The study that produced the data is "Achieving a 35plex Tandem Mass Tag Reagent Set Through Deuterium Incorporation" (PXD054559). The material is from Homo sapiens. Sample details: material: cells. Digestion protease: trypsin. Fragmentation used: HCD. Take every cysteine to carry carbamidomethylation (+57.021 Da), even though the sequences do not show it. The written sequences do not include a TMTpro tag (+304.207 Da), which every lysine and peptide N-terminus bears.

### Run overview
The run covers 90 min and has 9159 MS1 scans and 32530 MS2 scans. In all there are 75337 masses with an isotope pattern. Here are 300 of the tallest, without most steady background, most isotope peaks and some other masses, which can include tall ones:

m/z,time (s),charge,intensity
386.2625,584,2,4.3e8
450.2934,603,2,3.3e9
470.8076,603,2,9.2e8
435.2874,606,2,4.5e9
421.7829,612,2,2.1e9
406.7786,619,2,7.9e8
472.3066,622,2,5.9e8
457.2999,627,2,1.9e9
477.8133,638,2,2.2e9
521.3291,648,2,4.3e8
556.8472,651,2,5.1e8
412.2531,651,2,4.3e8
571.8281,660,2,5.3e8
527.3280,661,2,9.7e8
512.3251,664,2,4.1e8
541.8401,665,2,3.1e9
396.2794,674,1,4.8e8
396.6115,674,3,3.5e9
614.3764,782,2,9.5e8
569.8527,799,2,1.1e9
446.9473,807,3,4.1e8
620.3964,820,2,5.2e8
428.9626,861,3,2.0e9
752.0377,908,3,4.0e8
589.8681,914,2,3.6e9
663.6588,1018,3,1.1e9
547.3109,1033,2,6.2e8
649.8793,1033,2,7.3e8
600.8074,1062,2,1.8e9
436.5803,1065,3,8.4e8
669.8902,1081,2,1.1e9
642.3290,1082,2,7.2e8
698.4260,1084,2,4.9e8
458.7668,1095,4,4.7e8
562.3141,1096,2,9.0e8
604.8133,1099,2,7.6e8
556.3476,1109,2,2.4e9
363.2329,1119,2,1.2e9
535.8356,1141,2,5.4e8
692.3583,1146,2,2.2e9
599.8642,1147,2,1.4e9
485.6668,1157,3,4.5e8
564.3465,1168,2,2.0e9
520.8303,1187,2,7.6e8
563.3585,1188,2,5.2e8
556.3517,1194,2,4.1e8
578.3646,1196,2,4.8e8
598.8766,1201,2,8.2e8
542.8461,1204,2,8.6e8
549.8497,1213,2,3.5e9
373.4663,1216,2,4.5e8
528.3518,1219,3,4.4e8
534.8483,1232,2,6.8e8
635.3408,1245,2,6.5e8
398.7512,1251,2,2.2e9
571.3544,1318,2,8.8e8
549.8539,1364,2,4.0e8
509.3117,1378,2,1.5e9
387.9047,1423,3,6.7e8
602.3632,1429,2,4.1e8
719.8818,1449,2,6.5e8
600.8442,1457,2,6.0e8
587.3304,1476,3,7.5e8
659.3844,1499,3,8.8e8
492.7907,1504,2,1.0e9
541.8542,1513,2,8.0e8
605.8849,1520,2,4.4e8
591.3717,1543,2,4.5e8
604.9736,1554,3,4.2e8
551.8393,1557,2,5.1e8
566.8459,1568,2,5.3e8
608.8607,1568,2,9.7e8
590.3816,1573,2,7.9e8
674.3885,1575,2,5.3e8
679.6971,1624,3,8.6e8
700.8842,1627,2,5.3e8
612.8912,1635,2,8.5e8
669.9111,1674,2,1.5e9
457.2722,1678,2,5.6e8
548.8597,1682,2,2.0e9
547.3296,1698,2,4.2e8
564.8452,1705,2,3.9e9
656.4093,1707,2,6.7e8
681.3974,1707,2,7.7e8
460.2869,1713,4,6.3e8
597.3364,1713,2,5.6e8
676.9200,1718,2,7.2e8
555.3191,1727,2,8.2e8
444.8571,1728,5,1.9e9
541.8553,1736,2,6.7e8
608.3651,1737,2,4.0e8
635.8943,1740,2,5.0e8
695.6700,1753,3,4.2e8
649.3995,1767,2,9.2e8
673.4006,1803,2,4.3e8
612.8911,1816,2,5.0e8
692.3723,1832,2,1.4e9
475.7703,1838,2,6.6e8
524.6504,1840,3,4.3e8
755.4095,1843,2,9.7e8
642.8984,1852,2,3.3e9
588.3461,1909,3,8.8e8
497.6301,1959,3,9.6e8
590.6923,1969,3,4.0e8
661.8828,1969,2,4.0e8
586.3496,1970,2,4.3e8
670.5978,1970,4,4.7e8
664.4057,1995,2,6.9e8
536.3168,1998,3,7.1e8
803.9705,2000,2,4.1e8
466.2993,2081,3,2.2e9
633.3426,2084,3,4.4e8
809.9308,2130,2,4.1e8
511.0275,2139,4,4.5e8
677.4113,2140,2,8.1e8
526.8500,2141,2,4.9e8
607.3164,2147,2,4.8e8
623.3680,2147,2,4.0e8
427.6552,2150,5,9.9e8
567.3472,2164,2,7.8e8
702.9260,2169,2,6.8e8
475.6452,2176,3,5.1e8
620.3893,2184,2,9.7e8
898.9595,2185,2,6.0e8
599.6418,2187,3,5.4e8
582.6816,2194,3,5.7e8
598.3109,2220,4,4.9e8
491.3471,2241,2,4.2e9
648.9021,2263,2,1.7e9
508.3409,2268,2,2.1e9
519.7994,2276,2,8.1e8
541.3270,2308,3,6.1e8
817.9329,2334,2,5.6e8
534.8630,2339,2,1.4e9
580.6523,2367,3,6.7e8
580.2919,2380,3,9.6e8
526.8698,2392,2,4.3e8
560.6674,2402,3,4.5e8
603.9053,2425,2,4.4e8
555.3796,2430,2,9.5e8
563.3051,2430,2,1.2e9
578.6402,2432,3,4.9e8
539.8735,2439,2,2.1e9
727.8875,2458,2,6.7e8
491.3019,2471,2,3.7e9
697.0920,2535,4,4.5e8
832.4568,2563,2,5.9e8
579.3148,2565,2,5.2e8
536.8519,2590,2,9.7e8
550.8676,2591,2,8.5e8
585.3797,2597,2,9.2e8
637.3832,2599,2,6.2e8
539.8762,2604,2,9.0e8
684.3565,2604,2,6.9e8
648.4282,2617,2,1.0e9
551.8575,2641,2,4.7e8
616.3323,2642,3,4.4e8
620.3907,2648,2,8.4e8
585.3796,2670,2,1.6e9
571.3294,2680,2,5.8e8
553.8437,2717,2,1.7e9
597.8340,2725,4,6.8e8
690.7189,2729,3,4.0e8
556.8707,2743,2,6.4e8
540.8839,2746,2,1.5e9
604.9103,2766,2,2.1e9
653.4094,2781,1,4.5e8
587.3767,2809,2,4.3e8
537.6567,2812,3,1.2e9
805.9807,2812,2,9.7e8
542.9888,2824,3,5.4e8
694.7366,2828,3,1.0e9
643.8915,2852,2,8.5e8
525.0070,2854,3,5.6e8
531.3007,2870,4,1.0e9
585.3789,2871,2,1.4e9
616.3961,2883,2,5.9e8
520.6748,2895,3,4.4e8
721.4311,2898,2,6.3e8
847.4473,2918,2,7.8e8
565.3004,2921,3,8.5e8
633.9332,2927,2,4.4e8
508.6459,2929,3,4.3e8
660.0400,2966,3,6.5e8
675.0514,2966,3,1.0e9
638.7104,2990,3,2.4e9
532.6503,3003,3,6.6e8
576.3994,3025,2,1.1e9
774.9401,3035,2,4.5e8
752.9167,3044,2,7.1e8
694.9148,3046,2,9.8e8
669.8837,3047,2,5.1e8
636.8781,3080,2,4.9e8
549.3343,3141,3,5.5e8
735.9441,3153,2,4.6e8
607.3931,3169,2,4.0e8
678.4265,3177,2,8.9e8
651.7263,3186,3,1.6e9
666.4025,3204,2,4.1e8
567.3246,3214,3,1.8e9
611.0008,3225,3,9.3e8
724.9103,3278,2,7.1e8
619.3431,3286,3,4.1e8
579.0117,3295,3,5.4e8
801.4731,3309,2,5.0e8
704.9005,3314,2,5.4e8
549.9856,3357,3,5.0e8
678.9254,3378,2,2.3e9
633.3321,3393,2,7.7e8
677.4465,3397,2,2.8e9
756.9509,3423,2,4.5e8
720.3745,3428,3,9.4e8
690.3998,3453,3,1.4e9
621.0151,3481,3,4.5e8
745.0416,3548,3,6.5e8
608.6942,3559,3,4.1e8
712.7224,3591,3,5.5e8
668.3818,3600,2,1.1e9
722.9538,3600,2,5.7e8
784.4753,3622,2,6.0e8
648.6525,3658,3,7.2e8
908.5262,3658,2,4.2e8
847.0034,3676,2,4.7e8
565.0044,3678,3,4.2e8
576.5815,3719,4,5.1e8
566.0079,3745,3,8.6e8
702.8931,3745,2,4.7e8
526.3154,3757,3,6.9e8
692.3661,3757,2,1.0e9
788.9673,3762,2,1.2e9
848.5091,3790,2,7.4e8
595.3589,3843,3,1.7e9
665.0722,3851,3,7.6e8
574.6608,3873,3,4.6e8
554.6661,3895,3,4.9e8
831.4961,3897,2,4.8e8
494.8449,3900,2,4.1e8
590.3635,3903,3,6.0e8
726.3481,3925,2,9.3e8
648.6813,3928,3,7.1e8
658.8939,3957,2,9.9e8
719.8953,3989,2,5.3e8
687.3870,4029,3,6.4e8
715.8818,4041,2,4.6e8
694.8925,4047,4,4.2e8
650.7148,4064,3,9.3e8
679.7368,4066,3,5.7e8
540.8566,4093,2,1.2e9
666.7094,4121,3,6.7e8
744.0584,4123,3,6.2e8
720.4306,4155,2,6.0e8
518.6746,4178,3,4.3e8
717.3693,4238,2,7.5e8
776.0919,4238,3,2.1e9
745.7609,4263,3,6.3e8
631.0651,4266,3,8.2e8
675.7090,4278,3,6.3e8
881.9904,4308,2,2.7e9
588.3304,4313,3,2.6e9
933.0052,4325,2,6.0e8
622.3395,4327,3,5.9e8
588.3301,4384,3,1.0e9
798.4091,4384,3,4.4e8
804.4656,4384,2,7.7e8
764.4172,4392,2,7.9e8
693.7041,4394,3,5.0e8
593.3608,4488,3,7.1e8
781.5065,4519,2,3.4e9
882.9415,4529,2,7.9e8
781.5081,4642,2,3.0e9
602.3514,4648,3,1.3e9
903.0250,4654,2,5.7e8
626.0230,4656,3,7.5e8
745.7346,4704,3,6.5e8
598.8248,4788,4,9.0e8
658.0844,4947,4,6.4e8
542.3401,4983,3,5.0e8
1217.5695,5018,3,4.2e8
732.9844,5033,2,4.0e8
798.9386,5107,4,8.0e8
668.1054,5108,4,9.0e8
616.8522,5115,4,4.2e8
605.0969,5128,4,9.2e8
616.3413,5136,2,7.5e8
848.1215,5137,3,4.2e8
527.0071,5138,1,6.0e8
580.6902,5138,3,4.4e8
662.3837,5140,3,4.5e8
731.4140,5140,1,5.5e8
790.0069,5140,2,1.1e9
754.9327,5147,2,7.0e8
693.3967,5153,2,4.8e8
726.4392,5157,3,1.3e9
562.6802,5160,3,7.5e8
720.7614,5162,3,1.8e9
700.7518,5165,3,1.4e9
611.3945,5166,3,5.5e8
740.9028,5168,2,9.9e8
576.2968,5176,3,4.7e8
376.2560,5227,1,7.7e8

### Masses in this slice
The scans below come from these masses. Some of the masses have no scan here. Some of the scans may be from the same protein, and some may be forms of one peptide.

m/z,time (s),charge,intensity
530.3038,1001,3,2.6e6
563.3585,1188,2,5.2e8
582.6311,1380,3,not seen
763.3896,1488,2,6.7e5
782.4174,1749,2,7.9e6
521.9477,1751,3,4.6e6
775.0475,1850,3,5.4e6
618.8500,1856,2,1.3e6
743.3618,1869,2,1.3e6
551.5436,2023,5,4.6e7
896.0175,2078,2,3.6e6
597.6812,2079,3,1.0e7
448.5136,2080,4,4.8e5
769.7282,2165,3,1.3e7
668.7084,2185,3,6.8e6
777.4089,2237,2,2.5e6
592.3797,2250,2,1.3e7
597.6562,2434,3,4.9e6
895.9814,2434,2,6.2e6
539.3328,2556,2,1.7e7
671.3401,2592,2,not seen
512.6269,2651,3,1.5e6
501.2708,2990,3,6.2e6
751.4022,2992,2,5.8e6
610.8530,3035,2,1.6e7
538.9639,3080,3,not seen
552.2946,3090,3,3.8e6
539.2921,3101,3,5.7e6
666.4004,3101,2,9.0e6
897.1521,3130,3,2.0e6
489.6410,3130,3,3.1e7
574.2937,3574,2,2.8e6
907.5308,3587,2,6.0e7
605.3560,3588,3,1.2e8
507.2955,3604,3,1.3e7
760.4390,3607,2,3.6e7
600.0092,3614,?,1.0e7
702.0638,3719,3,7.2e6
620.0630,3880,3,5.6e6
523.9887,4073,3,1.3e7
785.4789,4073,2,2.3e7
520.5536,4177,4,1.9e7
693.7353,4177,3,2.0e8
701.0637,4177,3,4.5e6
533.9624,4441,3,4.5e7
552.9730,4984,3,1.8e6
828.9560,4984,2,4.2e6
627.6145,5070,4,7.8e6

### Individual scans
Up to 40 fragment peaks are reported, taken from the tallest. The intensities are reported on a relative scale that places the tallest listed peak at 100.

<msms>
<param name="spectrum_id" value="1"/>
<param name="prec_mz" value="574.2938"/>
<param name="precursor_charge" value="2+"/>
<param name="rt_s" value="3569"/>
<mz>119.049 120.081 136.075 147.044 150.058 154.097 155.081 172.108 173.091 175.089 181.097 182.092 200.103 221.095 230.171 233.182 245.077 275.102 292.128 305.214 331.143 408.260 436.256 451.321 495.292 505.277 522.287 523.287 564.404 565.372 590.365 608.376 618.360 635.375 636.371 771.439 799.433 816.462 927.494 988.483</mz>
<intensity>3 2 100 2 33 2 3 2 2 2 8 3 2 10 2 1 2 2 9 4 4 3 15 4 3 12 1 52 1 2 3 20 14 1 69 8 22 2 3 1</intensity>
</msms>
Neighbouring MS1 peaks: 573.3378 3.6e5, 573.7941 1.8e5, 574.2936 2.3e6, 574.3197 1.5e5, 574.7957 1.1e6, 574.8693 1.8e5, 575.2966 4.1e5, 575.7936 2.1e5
Annotated peaks:
150.058	y1 +M
221.095	y2 +A
436.256	b1 +M
523.287	b2 +S
636.371	b3 +I
799.433	b4 +Y
927.494	b5 +Q
331.143	y3-H2O
505.277	b2-H2O
618.360	b3-H2O
408.260	a1
495.292	a2
608.376	a3
771.439	a4
172.108	internal-QA-CO
200.103	internal-QA
292.128	internal-YQ
136.075	imm Y
305.214	cleaved tag
Assignment: MSIYQAM
Confidence: 0.99

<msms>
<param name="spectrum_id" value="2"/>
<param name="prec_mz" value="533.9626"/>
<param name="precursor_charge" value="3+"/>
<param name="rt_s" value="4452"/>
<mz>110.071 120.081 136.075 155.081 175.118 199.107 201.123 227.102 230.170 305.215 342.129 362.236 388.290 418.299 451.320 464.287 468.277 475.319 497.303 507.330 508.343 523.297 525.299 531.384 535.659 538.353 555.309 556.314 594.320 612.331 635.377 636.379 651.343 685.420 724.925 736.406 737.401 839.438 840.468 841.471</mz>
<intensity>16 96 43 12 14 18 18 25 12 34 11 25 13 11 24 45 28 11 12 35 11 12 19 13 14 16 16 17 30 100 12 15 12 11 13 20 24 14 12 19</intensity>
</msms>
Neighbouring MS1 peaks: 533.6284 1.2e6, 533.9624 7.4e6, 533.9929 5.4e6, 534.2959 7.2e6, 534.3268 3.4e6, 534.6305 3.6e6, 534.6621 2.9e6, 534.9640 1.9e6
Annotated peaks: none made
Assignment: no confident match

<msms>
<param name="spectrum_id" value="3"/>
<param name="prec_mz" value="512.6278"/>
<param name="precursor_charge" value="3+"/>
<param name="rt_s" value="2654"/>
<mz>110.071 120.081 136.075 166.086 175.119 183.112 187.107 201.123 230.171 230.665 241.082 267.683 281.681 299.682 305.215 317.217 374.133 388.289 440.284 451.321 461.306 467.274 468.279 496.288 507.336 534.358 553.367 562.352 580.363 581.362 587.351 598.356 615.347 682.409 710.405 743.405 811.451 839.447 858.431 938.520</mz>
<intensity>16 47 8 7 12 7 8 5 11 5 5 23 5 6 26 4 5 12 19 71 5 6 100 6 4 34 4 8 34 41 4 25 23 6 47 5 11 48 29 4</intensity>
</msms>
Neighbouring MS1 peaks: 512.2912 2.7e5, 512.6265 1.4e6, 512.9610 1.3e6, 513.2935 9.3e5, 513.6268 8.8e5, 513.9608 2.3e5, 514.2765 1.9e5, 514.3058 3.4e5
Annotated peaks:
451.321	y1 +K
598.356	y2 +M[Oxidation]
299.682	y2^2+
468.279	b1 +Y
581.362	b2 +L
710.405	b3 +E
839.447	b4 +E
938.520	b5 +V
534.358	y2-CH4SO
267.683	y2-CH4SO^2+
440.284	a1
553.367	a2
682.409	a3
811.451	a4
136.075	imm Y
305.215	cleaved tag
Assignment: YLEEVM[Oxidation]K
Confidence: 0.99

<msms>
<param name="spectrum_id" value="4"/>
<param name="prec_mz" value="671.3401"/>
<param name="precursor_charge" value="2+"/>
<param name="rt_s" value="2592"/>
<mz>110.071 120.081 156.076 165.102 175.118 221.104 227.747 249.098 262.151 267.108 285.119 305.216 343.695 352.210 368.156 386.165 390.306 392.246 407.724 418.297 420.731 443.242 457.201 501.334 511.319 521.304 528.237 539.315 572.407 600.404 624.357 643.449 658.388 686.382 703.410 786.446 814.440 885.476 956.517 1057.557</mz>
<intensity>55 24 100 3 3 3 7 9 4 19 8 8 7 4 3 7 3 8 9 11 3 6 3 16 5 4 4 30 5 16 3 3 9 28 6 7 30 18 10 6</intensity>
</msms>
Annotated peaks:
156.076	y1 +H
285.119	y2 +E
386.165	y3 +T
457.201	y4 +A
528.237	y5 +A
392.246	b1 +S
539.315	b2 +F
686.382	b3 +F
814.440	b4 +Q
885.476	b5 +A
956.517	b6 +A
1057.557	b7 +T
267.108	y2-H2O
368.156	y3-H2O
521.304	b2-H2O
511.319	a2
658.388	a3
786.446	a4
110.071	imm H
120.081	imm F
305.216	cleaved tag
Assignment: SFFQAATEH
Confidence: 0.99

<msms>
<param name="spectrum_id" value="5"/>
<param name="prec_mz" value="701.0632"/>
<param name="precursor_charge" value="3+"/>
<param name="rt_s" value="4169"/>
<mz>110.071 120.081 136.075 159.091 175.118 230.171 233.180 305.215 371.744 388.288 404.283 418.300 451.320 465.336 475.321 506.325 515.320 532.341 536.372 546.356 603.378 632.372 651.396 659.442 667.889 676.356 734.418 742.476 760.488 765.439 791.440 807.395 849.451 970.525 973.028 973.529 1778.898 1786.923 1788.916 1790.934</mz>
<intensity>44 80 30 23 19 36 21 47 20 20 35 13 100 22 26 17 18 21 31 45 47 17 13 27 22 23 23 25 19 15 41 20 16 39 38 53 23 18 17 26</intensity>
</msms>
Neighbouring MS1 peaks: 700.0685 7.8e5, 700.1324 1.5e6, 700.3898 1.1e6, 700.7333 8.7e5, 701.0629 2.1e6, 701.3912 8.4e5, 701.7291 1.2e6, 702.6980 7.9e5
Annotated peaks:
451.320	y1 +K
849.451	y13^2+
404.283	b1 +V
475.321	b2 +A
546.356	b3 +A
659.442	b4 +I
305.215	cleaved tag
Assignment: VAAIEALNDGELQK and a sodium ion in place of a proton (+21.982 Da), position not fixed by the fragments
Confidence: 0.40

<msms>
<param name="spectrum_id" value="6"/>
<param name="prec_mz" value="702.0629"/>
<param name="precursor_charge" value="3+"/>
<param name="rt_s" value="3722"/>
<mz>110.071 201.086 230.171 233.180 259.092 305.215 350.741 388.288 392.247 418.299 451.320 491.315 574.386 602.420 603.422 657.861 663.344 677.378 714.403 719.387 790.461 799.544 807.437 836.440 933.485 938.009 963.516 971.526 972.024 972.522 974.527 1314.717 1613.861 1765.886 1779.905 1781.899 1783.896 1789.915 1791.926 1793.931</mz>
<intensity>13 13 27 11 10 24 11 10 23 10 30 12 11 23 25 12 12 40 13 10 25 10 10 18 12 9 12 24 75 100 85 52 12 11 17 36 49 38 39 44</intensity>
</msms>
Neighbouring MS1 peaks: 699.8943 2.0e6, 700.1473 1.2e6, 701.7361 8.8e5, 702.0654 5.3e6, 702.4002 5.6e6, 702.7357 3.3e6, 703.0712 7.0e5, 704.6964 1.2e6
Annotated peaks:
451.320	y1 +K
1314.717	y9
657.861	y9^2+
714.403	y10^2+ +L
1613.861	y12 +GE
807.437	y12^2+
392.247	b1 +S
491.315	b2 +V
677.378	b4 +GE
790.461	b5 +L
305.215	cleaved tag
Assignment: SVGELPSTVESLQK plus a sodium ion in place of a proton (+21.982 Da), site not determined
Confidence: 0.40

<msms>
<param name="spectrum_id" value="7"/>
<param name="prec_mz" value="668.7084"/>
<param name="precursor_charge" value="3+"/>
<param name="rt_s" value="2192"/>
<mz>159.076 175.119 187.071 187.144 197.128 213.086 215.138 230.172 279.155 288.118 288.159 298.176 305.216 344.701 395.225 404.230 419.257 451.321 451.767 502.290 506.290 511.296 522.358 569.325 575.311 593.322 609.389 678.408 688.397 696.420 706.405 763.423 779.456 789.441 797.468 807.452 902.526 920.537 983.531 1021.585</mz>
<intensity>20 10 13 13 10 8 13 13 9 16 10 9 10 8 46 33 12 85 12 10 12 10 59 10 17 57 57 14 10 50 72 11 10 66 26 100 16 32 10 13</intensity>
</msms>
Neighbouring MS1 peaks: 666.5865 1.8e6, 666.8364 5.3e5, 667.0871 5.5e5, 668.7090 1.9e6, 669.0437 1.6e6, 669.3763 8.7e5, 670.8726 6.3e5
Annotated peaks:
451.321	y1 +K
522.358	y2 +A
609.389	y3 +S
696.420	y4 +S
797.468	y5 +T
983.531	y7 +GE
419.257	b1 +N
506.290	b2 +S
593.322	b3 +S
706.405	b4 +L
807.452	b5 +T
920.537	b6 +L
1021.585	b7 +T
678.408	y4-H2O
779.456	y5-H2O
575.311	b3-H2O
688.397	b4-H2O
789.441	b5-H2O
902.526	b6-H2O
159.076	internal-TG
187.071	internal-GE
187.144	internal-LT-CO
197.128	internal-LT-H2O
215.138	internal-LT
288.118	internal-TGE
305.216	cleaved tag
Assignment: NSSLTLTGETSSAK
Confidence: 0.99

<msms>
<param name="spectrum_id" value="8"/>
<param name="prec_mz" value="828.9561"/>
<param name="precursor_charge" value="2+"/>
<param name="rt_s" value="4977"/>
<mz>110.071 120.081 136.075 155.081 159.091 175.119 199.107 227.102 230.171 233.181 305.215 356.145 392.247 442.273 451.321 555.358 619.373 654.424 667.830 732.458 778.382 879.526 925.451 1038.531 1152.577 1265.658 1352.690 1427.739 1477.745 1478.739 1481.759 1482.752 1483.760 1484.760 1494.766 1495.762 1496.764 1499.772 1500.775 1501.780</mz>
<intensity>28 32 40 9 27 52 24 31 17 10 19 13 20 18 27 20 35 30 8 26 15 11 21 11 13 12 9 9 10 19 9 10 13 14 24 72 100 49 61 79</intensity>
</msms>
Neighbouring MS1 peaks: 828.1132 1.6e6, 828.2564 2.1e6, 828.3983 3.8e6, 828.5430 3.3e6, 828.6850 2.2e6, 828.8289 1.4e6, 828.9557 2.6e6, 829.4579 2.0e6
Annotated peaks:
175.119	y1 +R
778.382	y7
925.451	y8 +F
1038.531	y9 +I
1152.577	y10 +N
1265.658	y11 +L
392.247	b1 +S
619.373	b3 +LN
732.458	b4 +I
879.526	b5 +F
120.081	imm F
159.091	imm W
305.215	cleaved tag
Assignment: SLNIFGSSWSVR
Confidence: 0.99

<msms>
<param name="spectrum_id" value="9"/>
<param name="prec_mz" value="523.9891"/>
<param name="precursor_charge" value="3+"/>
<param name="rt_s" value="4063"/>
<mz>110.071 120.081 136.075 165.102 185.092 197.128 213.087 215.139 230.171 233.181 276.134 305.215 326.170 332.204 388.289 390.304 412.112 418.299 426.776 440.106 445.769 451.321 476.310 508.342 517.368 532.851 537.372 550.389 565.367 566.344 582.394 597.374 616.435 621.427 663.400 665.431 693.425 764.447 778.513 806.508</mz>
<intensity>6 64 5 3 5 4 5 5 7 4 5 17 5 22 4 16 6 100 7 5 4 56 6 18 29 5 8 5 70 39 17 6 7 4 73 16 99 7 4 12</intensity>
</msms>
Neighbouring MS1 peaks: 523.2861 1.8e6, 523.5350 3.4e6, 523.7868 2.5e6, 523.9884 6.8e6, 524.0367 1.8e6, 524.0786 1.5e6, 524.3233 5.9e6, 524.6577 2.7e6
Annotated peaks:
451.321	y1 +K
566.344	y2 +D
663.400	y3 +P
332.204	y3^2+
764.447	y4 +T
418.299	b1 +L
565.367	b2 +F
693.425	b3 +Q
806.508	b4 +I
390.304	a1
537.372	a2
665.431	a3
778.513	a4
185.092	internal-PD-CO
197.128	internal-IT-H2O
213.087	internal-PD
215.139	internal-IT
276.134	internal-FQ
120.081	imm F
305.215	cleaved tag
Assignment: LFQITPDK
Confidence: 0.99

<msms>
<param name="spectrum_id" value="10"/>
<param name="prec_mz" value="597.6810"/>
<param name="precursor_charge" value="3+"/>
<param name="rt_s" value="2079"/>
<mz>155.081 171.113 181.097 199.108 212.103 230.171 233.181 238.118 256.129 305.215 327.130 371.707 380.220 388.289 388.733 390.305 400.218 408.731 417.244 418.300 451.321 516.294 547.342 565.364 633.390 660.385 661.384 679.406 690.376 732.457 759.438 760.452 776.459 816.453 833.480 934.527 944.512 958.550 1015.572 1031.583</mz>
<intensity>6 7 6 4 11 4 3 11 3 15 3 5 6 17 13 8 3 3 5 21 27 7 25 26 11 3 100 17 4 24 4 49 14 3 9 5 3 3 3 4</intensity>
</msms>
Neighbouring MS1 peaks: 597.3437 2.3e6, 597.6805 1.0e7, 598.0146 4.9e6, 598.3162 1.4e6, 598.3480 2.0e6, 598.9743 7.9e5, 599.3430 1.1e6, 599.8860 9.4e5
Annotated peaks:
451.321	y1 +K
565.364	y2 +N
679.406	y3 +N
776.459	y4 +P
388.733	y4^2+
833.480	y5 +G
417.244	y5^2+
934.527	y6 +T
1031.583	y7 +P
516.294	y7^2+
418.300	b1 +I
547.342	b2 +E
661.384	b3 +N
760.452	b4 +V
958.550	b6 +PT
1015.572	b7 +G
759.438	y4-NH3
380.220	y4-NH3^2+
816.453	y5-NH3
408.731	y5-NH3^2+
390.305	a1
633.390	a3
732.457	a4
155.081	internal-GP
171.113	internal-PT-CO
181.097	internal-PT-H2O
199.108	internal-PT
212.103	internal-PN
238.118	internal-PTG-H2O
256.129	internal-PTG
305.215	cleaved tag
Assignment: IENVPTGPNNK
Confidence: 0.99

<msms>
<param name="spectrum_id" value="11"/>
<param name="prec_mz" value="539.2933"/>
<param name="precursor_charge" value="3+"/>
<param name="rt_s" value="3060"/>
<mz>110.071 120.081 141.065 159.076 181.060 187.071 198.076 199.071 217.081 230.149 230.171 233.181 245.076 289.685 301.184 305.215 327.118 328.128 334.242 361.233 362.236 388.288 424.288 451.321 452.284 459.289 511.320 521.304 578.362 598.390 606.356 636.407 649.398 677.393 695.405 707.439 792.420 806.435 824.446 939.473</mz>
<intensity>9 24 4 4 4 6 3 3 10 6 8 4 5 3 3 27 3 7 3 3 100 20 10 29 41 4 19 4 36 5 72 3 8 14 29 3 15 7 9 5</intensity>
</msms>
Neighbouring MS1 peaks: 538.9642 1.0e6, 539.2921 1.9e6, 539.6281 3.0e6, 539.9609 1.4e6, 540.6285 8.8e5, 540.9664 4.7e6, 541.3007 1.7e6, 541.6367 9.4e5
Annotated peaks:
451.321	y1 +K
598.390	y2 +F
695.405	y3 +N[Ammonia-loss]
824.446	y4 +E
939.473	y5 +D
362.236	b1 +G
459.289	b2 +P
606.356	b3 +F
677.393	b4 +A
792.420	b5 +D
806.435	y4-H2O
334.242	a1
578.362	a3
649.398	a4
159.076	internal-AD-CO
187.071	internal-AD
217.081	internal-DE-CO
245.076	internal-DE
120.081	imm F
305.215	cleaved tag
Assignment: GPFADEN[Ammonia-loss]FK
Confidence: 0.75

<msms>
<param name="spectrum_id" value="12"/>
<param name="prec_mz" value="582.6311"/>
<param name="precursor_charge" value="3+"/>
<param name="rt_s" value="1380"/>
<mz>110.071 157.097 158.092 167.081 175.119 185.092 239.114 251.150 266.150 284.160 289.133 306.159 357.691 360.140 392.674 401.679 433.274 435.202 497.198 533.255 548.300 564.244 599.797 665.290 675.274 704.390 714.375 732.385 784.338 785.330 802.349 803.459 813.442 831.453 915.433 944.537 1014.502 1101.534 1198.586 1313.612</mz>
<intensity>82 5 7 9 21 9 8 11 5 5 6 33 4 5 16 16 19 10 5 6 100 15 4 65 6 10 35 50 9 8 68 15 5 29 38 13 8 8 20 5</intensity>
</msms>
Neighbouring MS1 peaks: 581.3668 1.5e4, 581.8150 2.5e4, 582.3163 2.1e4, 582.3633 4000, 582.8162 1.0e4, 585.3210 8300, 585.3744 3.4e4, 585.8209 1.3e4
Annotated peaks:
175.119	y1 +R
306.159	y2 +M
435.202	y3 +E
564.244	y4 +E
665.290	y5 +T
802.349	y6 +H
401.679	y6^2+
915.433	y7 +L
1014.502	y8 +V
1101.534	y9 +S
1198.586	y10 +P
599.797	y10^2+
1313.612	y11 +D
433.274	b1 +Q
548.300	b2 +D
732.385	b4 +PS
831.453	b5 +V
944.537	b6 +L
158.092	y1-NH3
289.133	y2-NH3
784.338	y6-H2O
785.330	y6-NH3
392.674	y6-H2O^2+
714.375	b4-H2O
813.442	b5-H2O
704.390	a4
803.459	a5
157.097	internal-PS-CO
167.081	internal-PS-H2O
185.092	internal-PS
239.114	internal-HT
251.150	internal-LH
266.150	internal-PSV-H2O
284.160	internal-PSV
360.140	internal-TEE
497.198	internal-HTEE
110.071	imm H
Assignment: QDPSVLHTEEMR
Confidence: 0.99

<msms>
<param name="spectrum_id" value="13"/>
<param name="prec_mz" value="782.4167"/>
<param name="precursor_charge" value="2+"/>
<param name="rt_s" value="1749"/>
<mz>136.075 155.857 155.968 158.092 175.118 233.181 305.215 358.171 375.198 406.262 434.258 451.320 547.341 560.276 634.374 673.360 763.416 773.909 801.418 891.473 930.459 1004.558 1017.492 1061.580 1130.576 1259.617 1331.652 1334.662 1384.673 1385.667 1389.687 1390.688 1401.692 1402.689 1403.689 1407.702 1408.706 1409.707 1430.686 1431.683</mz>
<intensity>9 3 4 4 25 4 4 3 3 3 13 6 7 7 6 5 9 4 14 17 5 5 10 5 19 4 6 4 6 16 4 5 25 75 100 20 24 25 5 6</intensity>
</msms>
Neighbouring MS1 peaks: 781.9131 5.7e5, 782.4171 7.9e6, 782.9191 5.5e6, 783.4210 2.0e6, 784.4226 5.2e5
Annotated peaks:
175.118	y1 +R
375.198	y3 +AE
560.276	y5 +GQ
673.360	y6 +L
801.418	y7 +Q
930.459	y8 +E
1017.492	y9 +S
1130.576	y10 +L
434.258	b1 +E
547.341	b2 +L
634.374	b3 +S
763.416	b4 +E
891.473	b5 +Q
1004.558	b6 +L
1061.580	b7 +G
158.092	y1-NH3
358.171	y3-NH3
406.262	a1
773.909	p-NH3^2+
305.215	cleaved tag
Assignment: ELSEQLGQAER
Confidence: 0.99

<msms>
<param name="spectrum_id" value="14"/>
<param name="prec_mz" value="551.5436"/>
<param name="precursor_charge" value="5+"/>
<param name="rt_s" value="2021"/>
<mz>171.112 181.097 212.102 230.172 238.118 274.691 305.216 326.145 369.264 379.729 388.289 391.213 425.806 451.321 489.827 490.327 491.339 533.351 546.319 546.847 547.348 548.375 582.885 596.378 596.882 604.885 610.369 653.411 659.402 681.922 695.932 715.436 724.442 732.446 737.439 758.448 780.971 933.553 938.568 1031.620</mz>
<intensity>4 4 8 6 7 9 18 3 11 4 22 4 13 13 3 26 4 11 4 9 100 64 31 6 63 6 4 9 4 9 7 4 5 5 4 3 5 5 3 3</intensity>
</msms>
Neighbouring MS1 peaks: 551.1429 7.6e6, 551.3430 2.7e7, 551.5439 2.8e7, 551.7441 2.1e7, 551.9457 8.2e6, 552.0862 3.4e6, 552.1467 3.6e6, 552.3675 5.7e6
Annotated peaks:
451.321	y1 +K
548.375	y2 +P
274.691	y2^2+
604.885	y5^2+ +NNK
653.411	y6^2+ +P
681.922	y7^2+ +G
732.446	y8^2+ +T
780.971	y9^2+ +P
369.264	b1^2+ +K
425.806	b2^2+ +I
490.327	b3^2+ +E
547.348	b4^2+ +N
596.882	b5^2+ +V
695.932	b7^2+ +PT
724.442	b8^2+ +G
715.436	b8-H2O^2+
212.102	internal-PN
326.145	internal-PNN
758.448	internal-PNNK
305.216	cleaved tag
Assignment: KIENVPTGPNNKPK selected as M+1
Confidence: 0.99

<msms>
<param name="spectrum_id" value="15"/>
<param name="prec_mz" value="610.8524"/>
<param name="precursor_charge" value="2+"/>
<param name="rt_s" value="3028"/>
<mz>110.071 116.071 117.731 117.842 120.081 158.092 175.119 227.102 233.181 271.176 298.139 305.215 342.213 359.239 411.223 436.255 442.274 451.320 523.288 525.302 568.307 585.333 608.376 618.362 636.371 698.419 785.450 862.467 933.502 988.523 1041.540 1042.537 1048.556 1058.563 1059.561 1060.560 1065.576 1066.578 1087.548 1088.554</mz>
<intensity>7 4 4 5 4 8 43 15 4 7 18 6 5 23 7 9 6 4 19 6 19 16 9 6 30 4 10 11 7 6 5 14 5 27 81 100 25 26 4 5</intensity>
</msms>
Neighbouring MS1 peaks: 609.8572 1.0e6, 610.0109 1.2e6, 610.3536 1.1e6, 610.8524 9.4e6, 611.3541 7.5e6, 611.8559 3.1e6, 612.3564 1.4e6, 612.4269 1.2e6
Annotated peaks:
175.119	y1 +R
359.239	y3 +AL
585.333	y5 +PE
698.419	y6 +I
785.450	y7 +S
436.255	b1 +M
523.288	b2 +S
636.371	b3 +I
862.467	b5 +PE
933.502	b6 +A
158.092	y1-NH3
271.176	y2-NH3
342.213	y3-NH3
568.307	y5-NH3
618.362	b3-H2O
608.376	a3
298.139	internal-PEA
411.223	internal-IPEA
305.215	cleaved tag
Assignment: MSIPEALR
Confidence: 0.99

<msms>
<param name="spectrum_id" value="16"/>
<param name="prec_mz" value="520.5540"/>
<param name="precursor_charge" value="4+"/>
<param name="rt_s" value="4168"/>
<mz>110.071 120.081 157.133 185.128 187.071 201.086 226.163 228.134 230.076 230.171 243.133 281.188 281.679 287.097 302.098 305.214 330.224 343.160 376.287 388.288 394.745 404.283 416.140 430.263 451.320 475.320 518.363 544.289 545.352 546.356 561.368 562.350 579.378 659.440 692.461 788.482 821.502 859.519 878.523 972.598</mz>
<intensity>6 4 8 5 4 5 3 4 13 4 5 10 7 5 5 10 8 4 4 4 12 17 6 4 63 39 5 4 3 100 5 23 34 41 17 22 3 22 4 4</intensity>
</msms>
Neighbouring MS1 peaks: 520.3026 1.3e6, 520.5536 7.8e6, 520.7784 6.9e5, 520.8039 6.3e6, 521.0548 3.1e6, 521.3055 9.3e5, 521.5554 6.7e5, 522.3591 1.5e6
Annotated peaks:
451.320	y1 +K
226.163	y1^2+
579.378	y2 +Q
692.461	y3 +L
821.502	y4 +E
878.523	y5 +G
404.283	b1 +V
475.320	b2 +A
546.356	b3 +A
659.440	b4 +I
788.482	b5 +E
859.519	b6 +A
972.598	b7 +L
561.368	y2-H2O
562.350	y2-NH3
281.679	y2-NH3^2+
376.287	a1
518.363	a3
157.133	internal-AI-CO
185.128	internal-AI
187.071	internal-GE
201.086	internal-EA
228.134	internal-LN
230.076	internal-ND
243.133	internal-IE
287.097	internal-NDG
302.098	internal-DGE
343.160	internal-LND
416.140	internal-NDGE
305.214	cleaved tag
Assignment: VAAIEALNDGELQK
Confidence: 0.99

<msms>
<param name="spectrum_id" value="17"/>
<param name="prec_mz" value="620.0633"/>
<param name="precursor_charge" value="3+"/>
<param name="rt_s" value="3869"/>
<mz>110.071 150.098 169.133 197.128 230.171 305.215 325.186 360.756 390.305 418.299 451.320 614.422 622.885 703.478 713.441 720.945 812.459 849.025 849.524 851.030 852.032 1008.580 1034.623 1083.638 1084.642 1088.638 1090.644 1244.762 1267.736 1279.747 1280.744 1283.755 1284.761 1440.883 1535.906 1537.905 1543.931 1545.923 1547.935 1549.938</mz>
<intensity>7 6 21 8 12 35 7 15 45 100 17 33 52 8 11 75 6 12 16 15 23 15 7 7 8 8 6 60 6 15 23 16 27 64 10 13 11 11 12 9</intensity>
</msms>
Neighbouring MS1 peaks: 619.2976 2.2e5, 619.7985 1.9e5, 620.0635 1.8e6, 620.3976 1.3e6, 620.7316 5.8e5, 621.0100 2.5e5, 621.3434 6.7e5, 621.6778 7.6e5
Annotated peaks:
451.320	y1 +K
360.756	y3^2+ +LR
1034.623	y6 +NAE
1244.762	y8 +PI
622.885	y8^2+
1440.883	y10 +PV
720.945	y10^2+
418.299	b1 +I
614.422	b3 +PV
703.478	y3-NH3
390.305	a1
169.133	internal-PV-CO
197.128	internal-PV
325.186	internal-PIN
305.215	cleaved tag
Assignment: IPVPINAELRK
Confidence: 0.99

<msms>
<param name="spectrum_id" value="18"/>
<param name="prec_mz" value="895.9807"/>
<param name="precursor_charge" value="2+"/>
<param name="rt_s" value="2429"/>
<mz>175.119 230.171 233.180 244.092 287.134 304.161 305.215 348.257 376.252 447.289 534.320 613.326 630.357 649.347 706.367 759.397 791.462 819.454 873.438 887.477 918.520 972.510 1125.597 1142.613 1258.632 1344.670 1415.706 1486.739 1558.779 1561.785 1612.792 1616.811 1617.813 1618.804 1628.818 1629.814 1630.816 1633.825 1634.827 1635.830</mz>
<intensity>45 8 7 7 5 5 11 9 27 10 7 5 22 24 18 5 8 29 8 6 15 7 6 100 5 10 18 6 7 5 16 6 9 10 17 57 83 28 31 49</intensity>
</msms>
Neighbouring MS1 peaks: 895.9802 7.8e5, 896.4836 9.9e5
Annotated peaks:
175.119	y1 +R
304.161	y2 +E
630.357	y5 +NLV
759.397	y6 +E
873.438	y7 +N
972.510	y8 +V
1142.613	y10 +GI
1344.670	y12 +SD
1415.706	y13 +A
376.252	b1 +A
447.289	b2 +A
534.320	b3 +S
649.347	b4 +D
706.367	b5 +G
819.454	b6 +I
918.520	b7 +V
287.134	y2-NH3
613.326	y5-NH3
1125.597	y10-NH3
1258.632	b10-NH3
348.257	a1
791.462	a6
887.477	p-NH3^2+
244.092	internal-NE
305.215	cleaved tag
Assignment: AASDGIVNENLVER
Confidence: 0.99

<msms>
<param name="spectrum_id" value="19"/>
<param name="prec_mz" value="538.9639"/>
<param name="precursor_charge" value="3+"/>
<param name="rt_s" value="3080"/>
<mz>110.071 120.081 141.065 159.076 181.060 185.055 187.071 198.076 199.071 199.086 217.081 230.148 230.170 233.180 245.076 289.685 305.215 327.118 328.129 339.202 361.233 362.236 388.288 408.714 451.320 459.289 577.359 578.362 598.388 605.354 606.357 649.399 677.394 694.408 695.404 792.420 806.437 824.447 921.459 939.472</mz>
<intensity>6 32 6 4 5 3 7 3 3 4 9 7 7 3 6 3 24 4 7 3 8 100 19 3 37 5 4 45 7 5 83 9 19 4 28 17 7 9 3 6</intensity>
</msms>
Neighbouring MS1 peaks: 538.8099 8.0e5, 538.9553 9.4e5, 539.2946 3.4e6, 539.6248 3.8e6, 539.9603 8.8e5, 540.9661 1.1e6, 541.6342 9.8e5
Annotated peaks:
451.320	y1 +K
598.388	y2 +F
362.236	b1 +G
459.289	b2 +P
606.357	b3 +F
677.394	b4 +A
792.420	b5 +D
695.404	y3-NH3
806.437	y4-NH3
921.459	y5-NH3
578.362	a3
649.399	a4
159.076	internal-AD-CO
187.071	internal-AD
120.081	imm F
305.215	cleaved tag
Assignment: GPFADE[Dehydrated]NFK
Confidence: 0.85

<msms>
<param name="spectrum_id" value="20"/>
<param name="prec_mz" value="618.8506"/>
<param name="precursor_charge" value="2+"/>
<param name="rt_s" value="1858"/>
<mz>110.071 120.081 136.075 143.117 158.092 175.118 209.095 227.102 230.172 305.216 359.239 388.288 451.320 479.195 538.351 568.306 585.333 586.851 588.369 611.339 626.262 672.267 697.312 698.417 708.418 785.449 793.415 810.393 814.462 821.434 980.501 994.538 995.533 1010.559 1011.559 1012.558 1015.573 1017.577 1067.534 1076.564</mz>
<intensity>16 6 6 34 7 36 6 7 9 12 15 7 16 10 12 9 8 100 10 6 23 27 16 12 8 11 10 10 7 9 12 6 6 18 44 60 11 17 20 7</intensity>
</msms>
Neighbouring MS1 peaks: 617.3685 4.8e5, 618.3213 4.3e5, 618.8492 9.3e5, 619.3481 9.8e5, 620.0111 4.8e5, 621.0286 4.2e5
Compared with scan 15, this peptide measures about 16.00 Da heavier. The peaks in common include that scan's y1, y3, y5, y6 and y7.
Annotated peaks:
175.118	y1 +R
359.239	y3 +AL
585.333	y5 +PE
698.417	y6 +I
785.449	y7 +S
158.092	y1-NH3
568.306	y5-NH3
588.369	b3-CH4SO
814.462	b5-CH4SO
586.851	p-CH4SO^2+
305.216	cleaved tag
Assignment: M[Oxidation]SIPEALR
Confidence: 0.90

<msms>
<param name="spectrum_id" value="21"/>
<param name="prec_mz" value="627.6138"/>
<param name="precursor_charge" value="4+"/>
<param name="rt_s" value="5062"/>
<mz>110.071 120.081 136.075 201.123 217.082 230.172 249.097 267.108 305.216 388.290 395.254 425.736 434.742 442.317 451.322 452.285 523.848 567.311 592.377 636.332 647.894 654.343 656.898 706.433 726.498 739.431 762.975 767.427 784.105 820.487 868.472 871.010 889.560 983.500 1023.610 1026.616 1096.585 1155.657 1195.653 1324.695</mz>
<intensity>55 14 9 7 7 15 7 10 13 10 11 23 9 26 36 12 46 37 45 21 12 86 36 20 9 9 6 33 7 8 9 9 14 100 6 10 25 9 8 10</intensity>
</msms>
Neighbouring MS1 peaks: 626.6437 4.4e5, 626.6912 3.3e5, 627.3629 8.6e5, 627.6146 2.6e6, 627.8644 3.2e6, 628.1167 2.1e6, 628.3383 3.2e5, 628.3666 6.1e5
Annotated peaks:
451.322	y1 +K
442.317	y2^2+ +K
523.848	y3^2+ +Y
592.377	y4^2+ +H
395.254	y4^3+
656.898	y5^2+ +E
706.433	y6^2+ +V
762.975	y7^2+ +L
820.487	y8^2+ +D
871.010	y9^2+ +T
452.285	b1 +F
567.311	b2 +D
654.343	b3 +S
767.427	b4 +L
868.472	b5 +T
983.500	b6 +D
1096.585	b7 +L
1195.653	b8 +V
1324.695	b9 +E
647.894	y5-H2O^2+
636.332	b3-H2O
739.431	a4
201.123	internal-SL
217.082	internal-TD
249.097	internal-EH-H2O
267.108	internal-EH
110.071	imm H
120.081	imm F
136.075	imm Y
305.216	cleaved tag
Assignment: FDSLTDLVEHYKK
Confidence: 0.99

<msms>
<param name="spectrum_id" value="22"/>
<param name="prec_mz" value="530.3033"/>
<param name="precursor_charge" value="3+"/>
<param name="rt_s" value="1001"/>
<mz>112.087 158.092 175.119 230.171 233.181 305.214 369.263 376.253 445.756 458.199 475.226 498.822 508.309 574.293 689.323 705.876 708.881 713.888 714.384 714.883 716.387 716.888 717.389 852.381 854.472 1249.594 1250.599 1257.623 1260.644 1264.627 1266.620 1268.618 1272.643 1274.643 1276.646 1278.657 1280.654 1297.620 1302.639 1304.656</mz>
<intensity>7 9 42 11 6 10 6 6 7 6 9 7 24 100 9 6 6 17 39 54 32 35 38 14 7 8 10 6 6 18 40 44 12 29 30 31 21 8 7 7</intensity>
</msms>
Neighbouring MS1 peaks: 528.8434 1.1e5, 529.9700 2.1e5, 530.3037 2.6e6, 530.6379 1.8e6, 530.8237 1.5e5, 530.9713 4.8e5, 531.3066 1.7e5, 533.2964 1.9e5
Annotated peaks:
175.119	y1 +R
475.226	y5
574.293	y6 +V
689.323	y7 +D
852.381	y8 +Y
369.263	b1^2+ +K
508.309	b3^2+ +YD
158.092	y1-NH3
458.199	y5-NH3
112.087	imm R-NH3
305.214	cleaved tag
Assignment: KYDVGGGER
Confidence: 0.99

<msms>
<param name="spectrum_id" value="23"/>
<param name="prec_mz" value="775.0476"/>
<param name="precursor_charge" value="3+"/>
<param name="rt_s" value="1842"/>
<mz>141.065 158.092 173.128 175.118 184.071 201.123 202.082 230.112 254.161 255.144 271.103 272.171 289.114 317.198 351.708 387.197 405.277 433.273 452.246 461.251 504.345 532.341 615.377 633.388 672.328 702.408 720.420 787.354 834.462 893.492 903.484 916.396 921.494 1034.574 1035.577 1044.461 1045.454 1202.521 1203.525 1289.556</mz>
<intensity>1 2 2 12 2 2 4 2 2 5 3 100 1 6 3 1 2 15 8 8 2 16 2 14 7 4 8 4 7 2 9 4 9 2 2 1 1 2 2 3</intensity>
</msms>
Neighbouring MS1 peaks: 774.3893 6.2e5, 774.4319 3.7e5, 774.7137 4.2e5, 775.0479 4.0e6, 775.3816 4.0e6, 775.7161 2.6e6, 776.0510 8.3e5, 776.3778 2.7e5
Annotated peaks:
175.118	y1 +R
272.171	y2 +P
387.197	y3 +D
672.328	y6 +GLD
787.354	y7 +D
916.396	y8 +E
1044.461	y9 +Q
1202.521	y11 +GT
1289.556	y12 +S
433.273	b1 +Q
532.341	b2 +V
633.388	b3 +T
720.420	b4 +S
834.462	b5 +N
921.494	b6 +S
1034.574	b7 +L
158.092	y1-NH3
254.161	y2-H2O
255.144	y2-NH3
615.377	b3-H2O
702.408	b4-H2O
903.484	b6-H2O
405.277	a1
504.345	a2
893.492	a6
173.128	internal-VT-CO
184.071	internal-SN-H2O
201.123	internal-VT
202.082	internal-SN
230.112	internal-TQ
271.103	internal-SNS-H2O
289.114	internal-SNS
1203.525	y11 iso1
Assignment: QVTSNSLSGTQEDGLDDPR
Confidence: 0.99

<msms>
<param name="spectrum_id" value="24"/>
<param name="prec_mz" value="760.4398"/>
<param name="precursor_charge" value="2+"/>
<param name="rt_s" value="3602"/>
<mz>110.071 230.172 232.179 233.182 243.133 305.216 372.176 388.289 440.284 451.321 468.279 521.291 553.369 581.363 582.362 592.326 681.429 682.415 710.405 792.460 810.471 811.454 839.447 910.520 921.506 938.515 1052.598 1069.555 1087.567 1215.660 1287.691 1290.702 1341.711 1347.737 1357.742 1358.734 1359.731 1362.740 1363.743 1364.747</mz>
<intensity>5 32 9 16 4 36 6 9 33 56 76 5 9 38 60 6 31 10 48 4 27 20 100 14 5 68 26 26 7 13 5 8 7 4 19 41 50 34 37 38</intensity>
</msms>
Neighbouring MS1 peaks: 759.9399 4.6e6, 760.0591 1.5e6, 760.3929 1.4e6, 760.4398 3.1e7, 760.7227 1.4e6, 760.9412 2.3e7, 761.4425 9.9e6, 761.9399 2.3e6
Relative to scan 3, this peptide measures about 16.00 Da lighter. Shared peaks include that scan's b1, b2, b3, b4, b5 and y1. Moved by the same mass: that scan's y2 to 582.362.
Annotated peaks:
451.321	y1 +K
582.362	y2 +M
681.429	y3 +V
810.471	y4 +E
1052.598	y6 +LE
468.279	b1 +Y
581.363	b2 +L
710.405	b3 +E
839.447	b4 +E
938.515	b5 +V
1069.555	b6 +M
792.460	y4-H2O
921.506	y5-H2O
440.284	a1
553.369	a2
682.415	a3
811.454	a4
910.520	a5
243.133	internal-LE
372.176	internal-LEE
305.216	cleaved tag
Assignment: YLEEVMK
Confidence: 0.99

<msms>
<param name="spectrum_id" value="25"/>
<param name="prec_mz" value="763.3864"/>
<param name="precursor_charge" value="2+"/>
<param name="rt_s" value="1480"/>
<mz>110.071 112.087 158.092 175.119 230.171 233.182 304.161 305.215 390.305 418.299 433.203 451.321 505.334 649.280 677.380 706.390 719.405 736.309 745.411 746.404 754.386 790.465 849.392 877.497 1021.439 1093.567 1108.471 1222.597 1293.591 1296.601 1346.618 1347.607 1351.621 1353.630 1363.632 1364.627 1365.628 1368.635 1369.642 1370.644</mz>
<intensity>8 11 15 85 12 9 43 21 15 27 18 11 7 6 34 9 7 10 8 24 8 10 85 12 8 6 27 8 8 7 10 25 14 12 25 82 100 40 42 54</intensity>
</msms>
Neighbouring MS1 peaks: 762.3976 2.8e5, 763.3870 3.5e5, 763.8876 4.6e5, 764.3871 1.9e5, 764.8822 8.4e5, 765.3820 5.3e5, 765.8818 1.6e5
Annotated peaks:
175.119	y1 +R
304.161	y2 +E
433.203	y3 +E
649.280	y5 +SE
736.309	y6 +S
849.392	y7 +L
1021.439	y9 +GD
1108.471	y10 +S
418.299	b1 +I
505.334	b2 +S
677.380	b4 +GD
790.465	b5 +L
877.497	b6 +S
1093.567	b8 +SE
1222.597	b9 +E
158.092	y1-NH3
390.305	a1
754.386	p-H2O^2+
112.087	imm R-NH3
305.215	cleaved tag
Assignment: ISGDLSSEEER
Confidence: 0.99

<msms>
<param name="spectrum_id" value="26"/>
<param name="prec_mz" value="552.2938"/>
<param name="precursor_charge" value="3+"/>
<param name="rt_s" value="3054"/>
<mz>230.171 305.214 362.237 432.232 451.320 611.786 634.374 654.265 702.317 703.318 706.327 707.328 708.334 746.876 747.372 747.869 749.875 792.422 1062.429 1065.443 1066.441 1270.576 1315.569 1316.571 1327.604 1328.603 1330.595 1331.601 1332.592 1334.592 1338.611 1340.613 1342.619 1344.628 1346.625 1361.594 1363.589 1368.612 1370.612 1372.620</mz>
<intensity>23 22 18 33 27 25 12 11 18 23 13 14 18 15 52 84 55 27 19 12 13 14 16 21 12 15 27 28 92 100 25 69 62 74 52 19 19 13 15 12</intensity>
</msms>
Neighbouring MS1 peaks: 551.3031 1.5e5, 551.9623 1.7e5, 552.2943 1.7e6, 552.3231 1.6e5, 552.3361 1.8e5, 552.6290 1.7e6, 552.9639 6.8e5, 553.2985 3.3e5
Annotated peaks: none made
Assignment: unidentified

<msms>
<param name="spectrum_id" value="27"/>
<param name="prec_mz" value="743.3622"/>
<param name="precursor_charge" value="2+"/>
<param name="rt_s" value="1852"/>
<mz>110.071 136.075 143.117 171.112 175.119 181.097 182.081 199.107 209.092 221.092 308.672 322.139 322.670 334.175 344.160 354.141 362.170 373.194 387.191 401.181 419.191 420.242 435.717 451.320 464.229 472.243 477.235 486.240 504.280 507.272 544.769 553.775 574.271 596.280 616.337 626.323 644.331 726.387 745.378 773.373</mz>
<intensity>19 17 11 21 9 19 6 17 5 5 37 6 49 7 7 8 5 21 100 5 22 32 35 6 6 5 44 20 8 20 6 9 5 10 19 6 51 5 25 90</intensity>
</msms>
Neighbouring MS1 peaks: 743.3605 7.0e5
Annotated peaks:
182.081	y1 +Y
420.242	b1 +D
507.272	b2 +S
644.331	b3 +H
773.373	b4 +E
435.717	b5^2+ +P
486.240	b6^2+ +T
596.280	b8^2+ +YG
334.175	y3-H2O
626.323	b3-H2O
477.235	b6-H2O^2+
616.337	a3
745.378	a4
143.117	internal-GI-CO
171.112	internal-GI
181.097	internal-PT-H2O
199.107	internal-PT
221.092	internal-YG
322.139	internal-TYG
344.160	internal-PTY-H2O
354.141	internal-SHE
362.170	internal-PTY
419.191	internal-PTYG
110.071	imm H
136.075	imm Y
Assignment: DSHEPTYGIY
Confidence: 0.99

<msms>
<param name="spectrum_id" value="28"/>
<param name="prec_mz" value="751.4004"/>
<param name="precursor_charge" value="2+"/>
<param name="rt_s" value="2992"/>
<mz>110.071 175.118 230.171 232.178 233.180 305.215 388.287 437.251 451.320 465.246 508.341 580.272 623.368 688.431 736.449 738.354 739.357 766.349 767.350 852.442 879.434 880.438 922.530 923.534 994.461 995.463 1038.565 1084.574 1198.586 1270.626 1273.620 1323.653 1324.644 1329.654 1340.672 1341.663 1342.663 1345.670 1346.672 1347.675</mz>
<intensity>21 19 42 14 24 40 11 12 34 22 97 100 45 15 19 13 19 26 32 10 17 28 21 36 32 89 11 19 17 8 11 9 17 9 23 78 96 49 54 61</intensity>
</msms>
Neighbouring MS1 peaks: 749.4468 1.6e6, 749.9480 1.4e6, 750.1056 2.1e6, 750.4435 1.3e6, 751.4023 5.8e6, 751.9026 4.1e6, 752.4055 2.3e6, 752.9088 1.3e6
Annotated peaks:
451.320	y1 +K
508.341	y2 +G
623.368	y3 +D
736.449	y4 +L
922.530	y5 +W
465.246	b1 +C
580.272	b2 +D
766.349	b3 +W
879.434	b4 +L
994.461	b5 +D
437.251	a1
738.354	a3
305.215	cleaved tag
Assignment: CDWLDGK
Confidence: 0.99

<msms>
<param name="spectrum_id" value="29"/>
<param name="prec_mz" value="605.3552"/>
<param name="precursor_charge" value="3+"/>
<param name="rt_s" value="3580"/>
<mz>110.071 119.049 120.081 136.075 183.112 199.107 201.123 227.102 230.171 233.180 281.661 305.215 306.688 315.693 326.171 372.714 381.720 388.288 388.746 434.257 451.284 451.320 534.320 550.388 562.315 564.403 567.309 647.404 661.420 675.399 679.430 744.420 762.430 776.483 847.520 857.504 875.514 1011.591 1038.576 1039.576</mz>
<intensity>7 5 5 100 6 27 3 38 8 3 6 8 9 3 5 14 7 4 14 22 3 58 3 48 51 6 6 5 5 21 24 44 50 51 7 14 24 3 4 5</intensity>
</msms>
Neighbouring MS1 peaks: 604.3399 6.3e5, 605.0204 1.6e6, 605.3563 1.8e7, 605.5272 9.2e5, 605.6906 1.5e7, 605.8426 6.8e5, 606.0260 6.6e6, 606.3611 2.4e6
Annotated peaks:
451.320	y1 +K
550.388	y2 +V
679.430	y3 +E
776.483	y4 +P
388.746	y4^2+
434.257	b1 +E
562.315	b2 +Q
675.399	b3 +I
762.430	b4 +S
875.514	b5 +L
1038.576	b6 +Y
661.420	y3-H2O
744.420	b4-H2O
857.504	b5-H2O
534.320	a2
647.404	a3
847.520	a5
183.112	internal-IS-H2O
199.107	internal-PE-CO
201.123	internal-IS
227.102	internal-PE
326.171	internal-PEV
136.075	imm Y
305.215	cleaved tag
Assignment: EQISLYPEVK
Confidence: 0.99

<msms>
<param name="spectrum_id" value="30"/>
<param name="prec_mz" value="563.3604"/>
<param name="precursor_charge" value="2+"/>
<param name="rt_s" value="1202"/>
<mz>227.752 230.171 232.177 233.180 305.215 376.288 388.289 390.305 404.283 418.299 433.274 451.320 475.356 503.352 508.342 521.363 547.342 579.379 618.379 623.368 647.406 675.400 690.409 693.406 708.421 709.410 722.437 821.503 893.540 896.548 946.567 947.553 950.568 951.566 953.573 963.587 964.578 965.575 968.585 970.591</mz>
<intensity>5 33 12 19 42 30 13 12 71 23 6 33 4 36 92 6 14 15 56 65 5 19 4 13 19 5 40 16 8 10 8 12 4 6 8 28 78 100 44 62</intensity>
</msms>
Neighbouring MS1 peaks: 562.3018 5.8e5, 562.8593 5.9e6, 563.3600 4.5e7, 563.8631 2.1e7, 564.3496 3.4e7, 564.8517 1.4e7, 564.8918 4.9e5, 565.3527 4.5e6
Annotated peaks: none made
Assignment: no reliable match

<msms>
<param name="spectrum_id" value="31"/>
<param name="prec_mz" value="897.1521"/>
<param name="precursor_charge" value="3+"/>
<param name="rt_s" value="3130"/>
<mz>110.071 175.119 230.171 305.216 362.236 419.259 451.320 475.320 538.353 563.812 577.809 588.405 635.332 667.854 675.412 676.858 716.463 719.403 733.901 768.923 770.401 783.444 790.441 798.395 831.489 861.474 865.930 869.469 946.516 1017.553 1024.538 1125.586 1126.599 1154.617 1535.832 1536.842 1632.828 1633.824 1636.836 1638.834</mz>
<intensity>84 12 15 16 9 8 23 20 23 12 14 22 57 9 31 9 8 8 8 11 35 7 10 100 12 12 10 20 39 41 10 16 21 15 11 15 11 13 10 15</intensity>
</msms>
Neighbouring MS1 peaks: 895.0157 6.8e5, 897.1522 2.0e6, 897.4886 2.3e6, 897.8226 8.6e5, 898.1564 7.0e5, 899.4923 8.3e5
Annotated peaks:
451.320	y1 +K
538.353	y2 +S
675.412	y3 +H
790.441	y4 +D
861.474	y5 +A
1024.538	y6 +Y
1125.586	y7 +T
1535.832	y11
362.236	b1 +G
475.320	b2 +L
588.405	b3 +L
716.463	b4 +Q
831.489	b5 +D
946.516	b6 +D
1017.553	b7 +A
1154.617	b8 +H
577.809	b8^2+
676.858	b10^2+ +PT
667.854	b10-H2O^2+
110.071	imm H
305.216	cleaved tag
1126.599	y7 iso1
1536.842	y11 iso1
Assignment: GLLQDDAHPTLVTYADHSK
Confidence: 0.99

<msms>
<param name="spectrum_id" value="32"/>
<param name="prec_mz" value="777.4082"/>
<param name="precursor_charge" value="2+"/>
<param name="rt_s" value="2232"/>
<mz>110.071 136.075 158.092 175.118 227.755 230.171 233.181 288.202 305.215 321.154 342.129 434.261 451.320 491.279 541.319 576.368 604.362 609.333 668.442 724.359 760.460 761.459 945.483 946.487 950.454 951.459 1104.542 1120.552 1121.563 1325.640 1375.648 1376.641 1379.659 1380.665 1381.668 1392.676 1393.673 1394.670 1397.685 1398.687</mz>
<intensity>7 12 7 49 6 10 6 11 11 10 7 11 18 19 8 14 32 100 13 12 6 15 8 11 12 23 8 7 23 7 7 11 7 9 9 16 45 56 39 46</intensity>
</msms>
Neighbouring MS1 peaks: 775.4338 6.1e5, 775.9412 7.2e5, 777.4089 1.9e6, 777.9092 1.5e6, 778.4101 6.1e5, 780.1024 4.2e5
Annotated peaks:
175.118	y1 +R
609.333	y5
724.359	y6 +D
950.454	y8 +PE
1120.552	y10 +GL
434.261	b1 +E
491.279	b2 +G
604.362	b3 +L
945.483	b6 +PED
158.092	y1-NH3
321.154	y2-NH3
576.368	a3
342.129	internal-PED
136.075	imm Y
305.215	cleaved tag
Assignment: EGLPEDGTLYR
Confidence: 0.99

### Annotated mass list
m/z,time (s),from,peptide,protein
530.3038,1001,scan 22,KYDVGGGER,PTPN11
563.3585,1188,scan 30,unknown,-
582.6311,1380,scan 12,QDPSVLHTEEMR,ST13 (or a close relative)
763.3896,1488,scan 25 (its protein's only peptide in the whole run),ISGDLSSEEER,BRWD1 (rests on one peptide)
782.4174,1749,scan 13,ELSEQLGQAER,EPPK1
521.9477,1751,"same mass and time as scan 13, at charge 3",ELSEQLGQAER,EPPK1
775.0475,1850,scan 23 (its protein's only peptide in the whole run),QVTSNSLSGTQEDGLDDPR,LRPAP1 (rests on one peptide)
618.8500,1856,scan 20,M[Oxidation]SIPEALR,EPPK1
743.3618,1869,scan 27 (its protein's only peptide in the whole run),DSHEPTYGIY,MRPL38 (rests on one peptide)
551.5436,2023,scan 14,KIENVPTGPNNKPK selected as M+1,PPIH
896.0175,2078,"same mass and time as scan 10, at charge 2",IENVPTGPNNK,PPIH
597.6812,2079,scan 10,IENVPTGPNNK,PPIH
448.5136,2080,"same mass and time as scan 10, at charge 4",IENVPTGPNNK,PPIH
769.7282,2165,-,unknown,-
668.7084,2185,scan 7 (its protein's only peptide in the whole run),NSSLTLTGETSSAK,IFT43 (rests on one peptide)
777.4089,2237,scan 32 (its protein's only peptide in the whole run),EGLPEDGTLYR,GTF3C2 (rests on one peptide)
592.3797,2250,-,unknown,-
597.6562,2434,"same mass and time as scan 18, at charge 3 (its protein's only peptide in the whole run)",AASDGIVNENLVER,RRM2 (or a close relative) (rests on one peptide)
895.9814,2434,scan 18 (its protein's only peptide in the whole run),AASDGIVNENLVER,RRM2 (or a close relative) (rests on one peptide)
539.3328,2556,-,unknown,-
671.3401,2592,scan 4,SFFQAATEH,EPPK1
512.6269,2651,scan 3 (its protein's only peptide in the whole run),YLEEVM[Oxidation]K,PGM3 (rests on one peptide)
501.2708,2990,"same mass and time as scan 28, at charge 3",CDWLDGK,PPIH
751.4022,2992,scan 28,CDWLDGK,PPIH
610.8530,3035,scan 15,MSIPEALR,EPPK1
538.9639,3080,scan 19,GPFADE[Dehydrated]NFK,PPIH
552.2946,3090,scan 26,unknown,-
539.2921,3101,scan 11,GPFADEN[Ammonia-loss]FK (uncertain),"PPIH, if the peptide is right"
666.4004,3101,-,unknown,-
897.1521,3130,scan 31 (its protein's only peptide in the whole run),GLLQDDAHPTLVTYADHSK,METTL3 (rests on one peptide)
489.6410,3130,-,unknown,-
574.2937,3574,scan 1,MSIYQAM,EPPK1
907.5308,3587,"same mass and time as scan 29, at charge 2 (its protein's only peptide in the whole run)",EQISLYPEVK,NDUFAF4 (rests on one peptide)
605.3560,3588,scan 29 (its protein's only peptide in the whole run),EQISLYPEVK,NDUFAF4 (rests on one peptide)
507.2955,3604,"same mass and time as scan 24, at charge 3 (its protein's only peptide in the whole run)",YLEEVMK,PGM3 (rests on one peptide)
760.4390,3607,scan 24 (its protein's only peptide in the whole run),YLEEVMK,PGM3 (rests on one peptide)
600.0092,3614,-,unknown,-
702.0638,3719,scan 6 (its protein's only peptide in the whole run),"SVGELPSTVESLQK and a sodium ion in place of a proton (+21.982 Da), position not fixed by the fragments (only a guess)","CKAP4, if the peptide is right (rests on one peptide)"
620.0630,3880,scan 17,IPVPINAELRK,BTAF1
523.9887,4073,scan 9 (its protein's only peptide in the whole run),LFQITPDK,UTP4 (rests on one peptide)
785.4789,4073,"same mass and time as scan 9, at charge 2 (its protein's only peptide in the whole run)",LFQITPDK,UTP4 (rests on one peptide)
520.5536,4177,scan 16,VAAIEALNDGELQK,ST13 (or a close relative)
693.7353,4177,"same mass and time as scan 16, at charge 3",VAAIEALNDGELQK,ST13 (or a close relative)
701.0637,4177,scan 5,VAAIEALNDGELQK + a sodium ion in place of a proton (+21.982 Da) (site open) (only a guess),"ST13 (or a close relative), if the peptide is right"
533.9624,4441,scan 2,unknown,-
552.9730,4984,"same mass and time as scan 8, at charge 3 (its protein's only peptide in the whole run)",SLNIFGSSWSVR,ATP6V0A1 (rests on one peptide)
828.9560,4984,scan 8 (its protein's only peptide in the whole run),SLNIFGSSWSVR,ATP6V0A1 (rests on one peptide)
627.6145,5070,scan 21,FDSLTDLVEHYKK,PTPN11

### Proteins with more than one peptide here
- Scans 1, 4, 13, 15 and 20: 4 peptides of Epiplakin (EPPK1, P58107). These scans cover residues 300-308, 1312-1322, 1585-1592 and 2243-2249 of its 5088 residues.
- Scans 10, 14, 19 and 28: 4 peptides of Peptidyl-prolyl cis-trans isomerase H (PPIH, O43447). These scans cover residues 93-101, 131-137 and 153-166 of its 177 residues. Scan 11 may belong here too.
- Scans 12 and 16: 2 peptides of Hsc70-interacting protein (ST13, P50502). These scans cover residues 18-29 and 119-132 of its 369 residues. Each could also come from a close relative. Scan 5 may belong here too.
- Scans 21 and 22: 2 peptides of Tyrosine-protein phosphatase non-receptor type 11 (PTPN11, Q06124). These scans cover residues 178-199 of its 593 residues.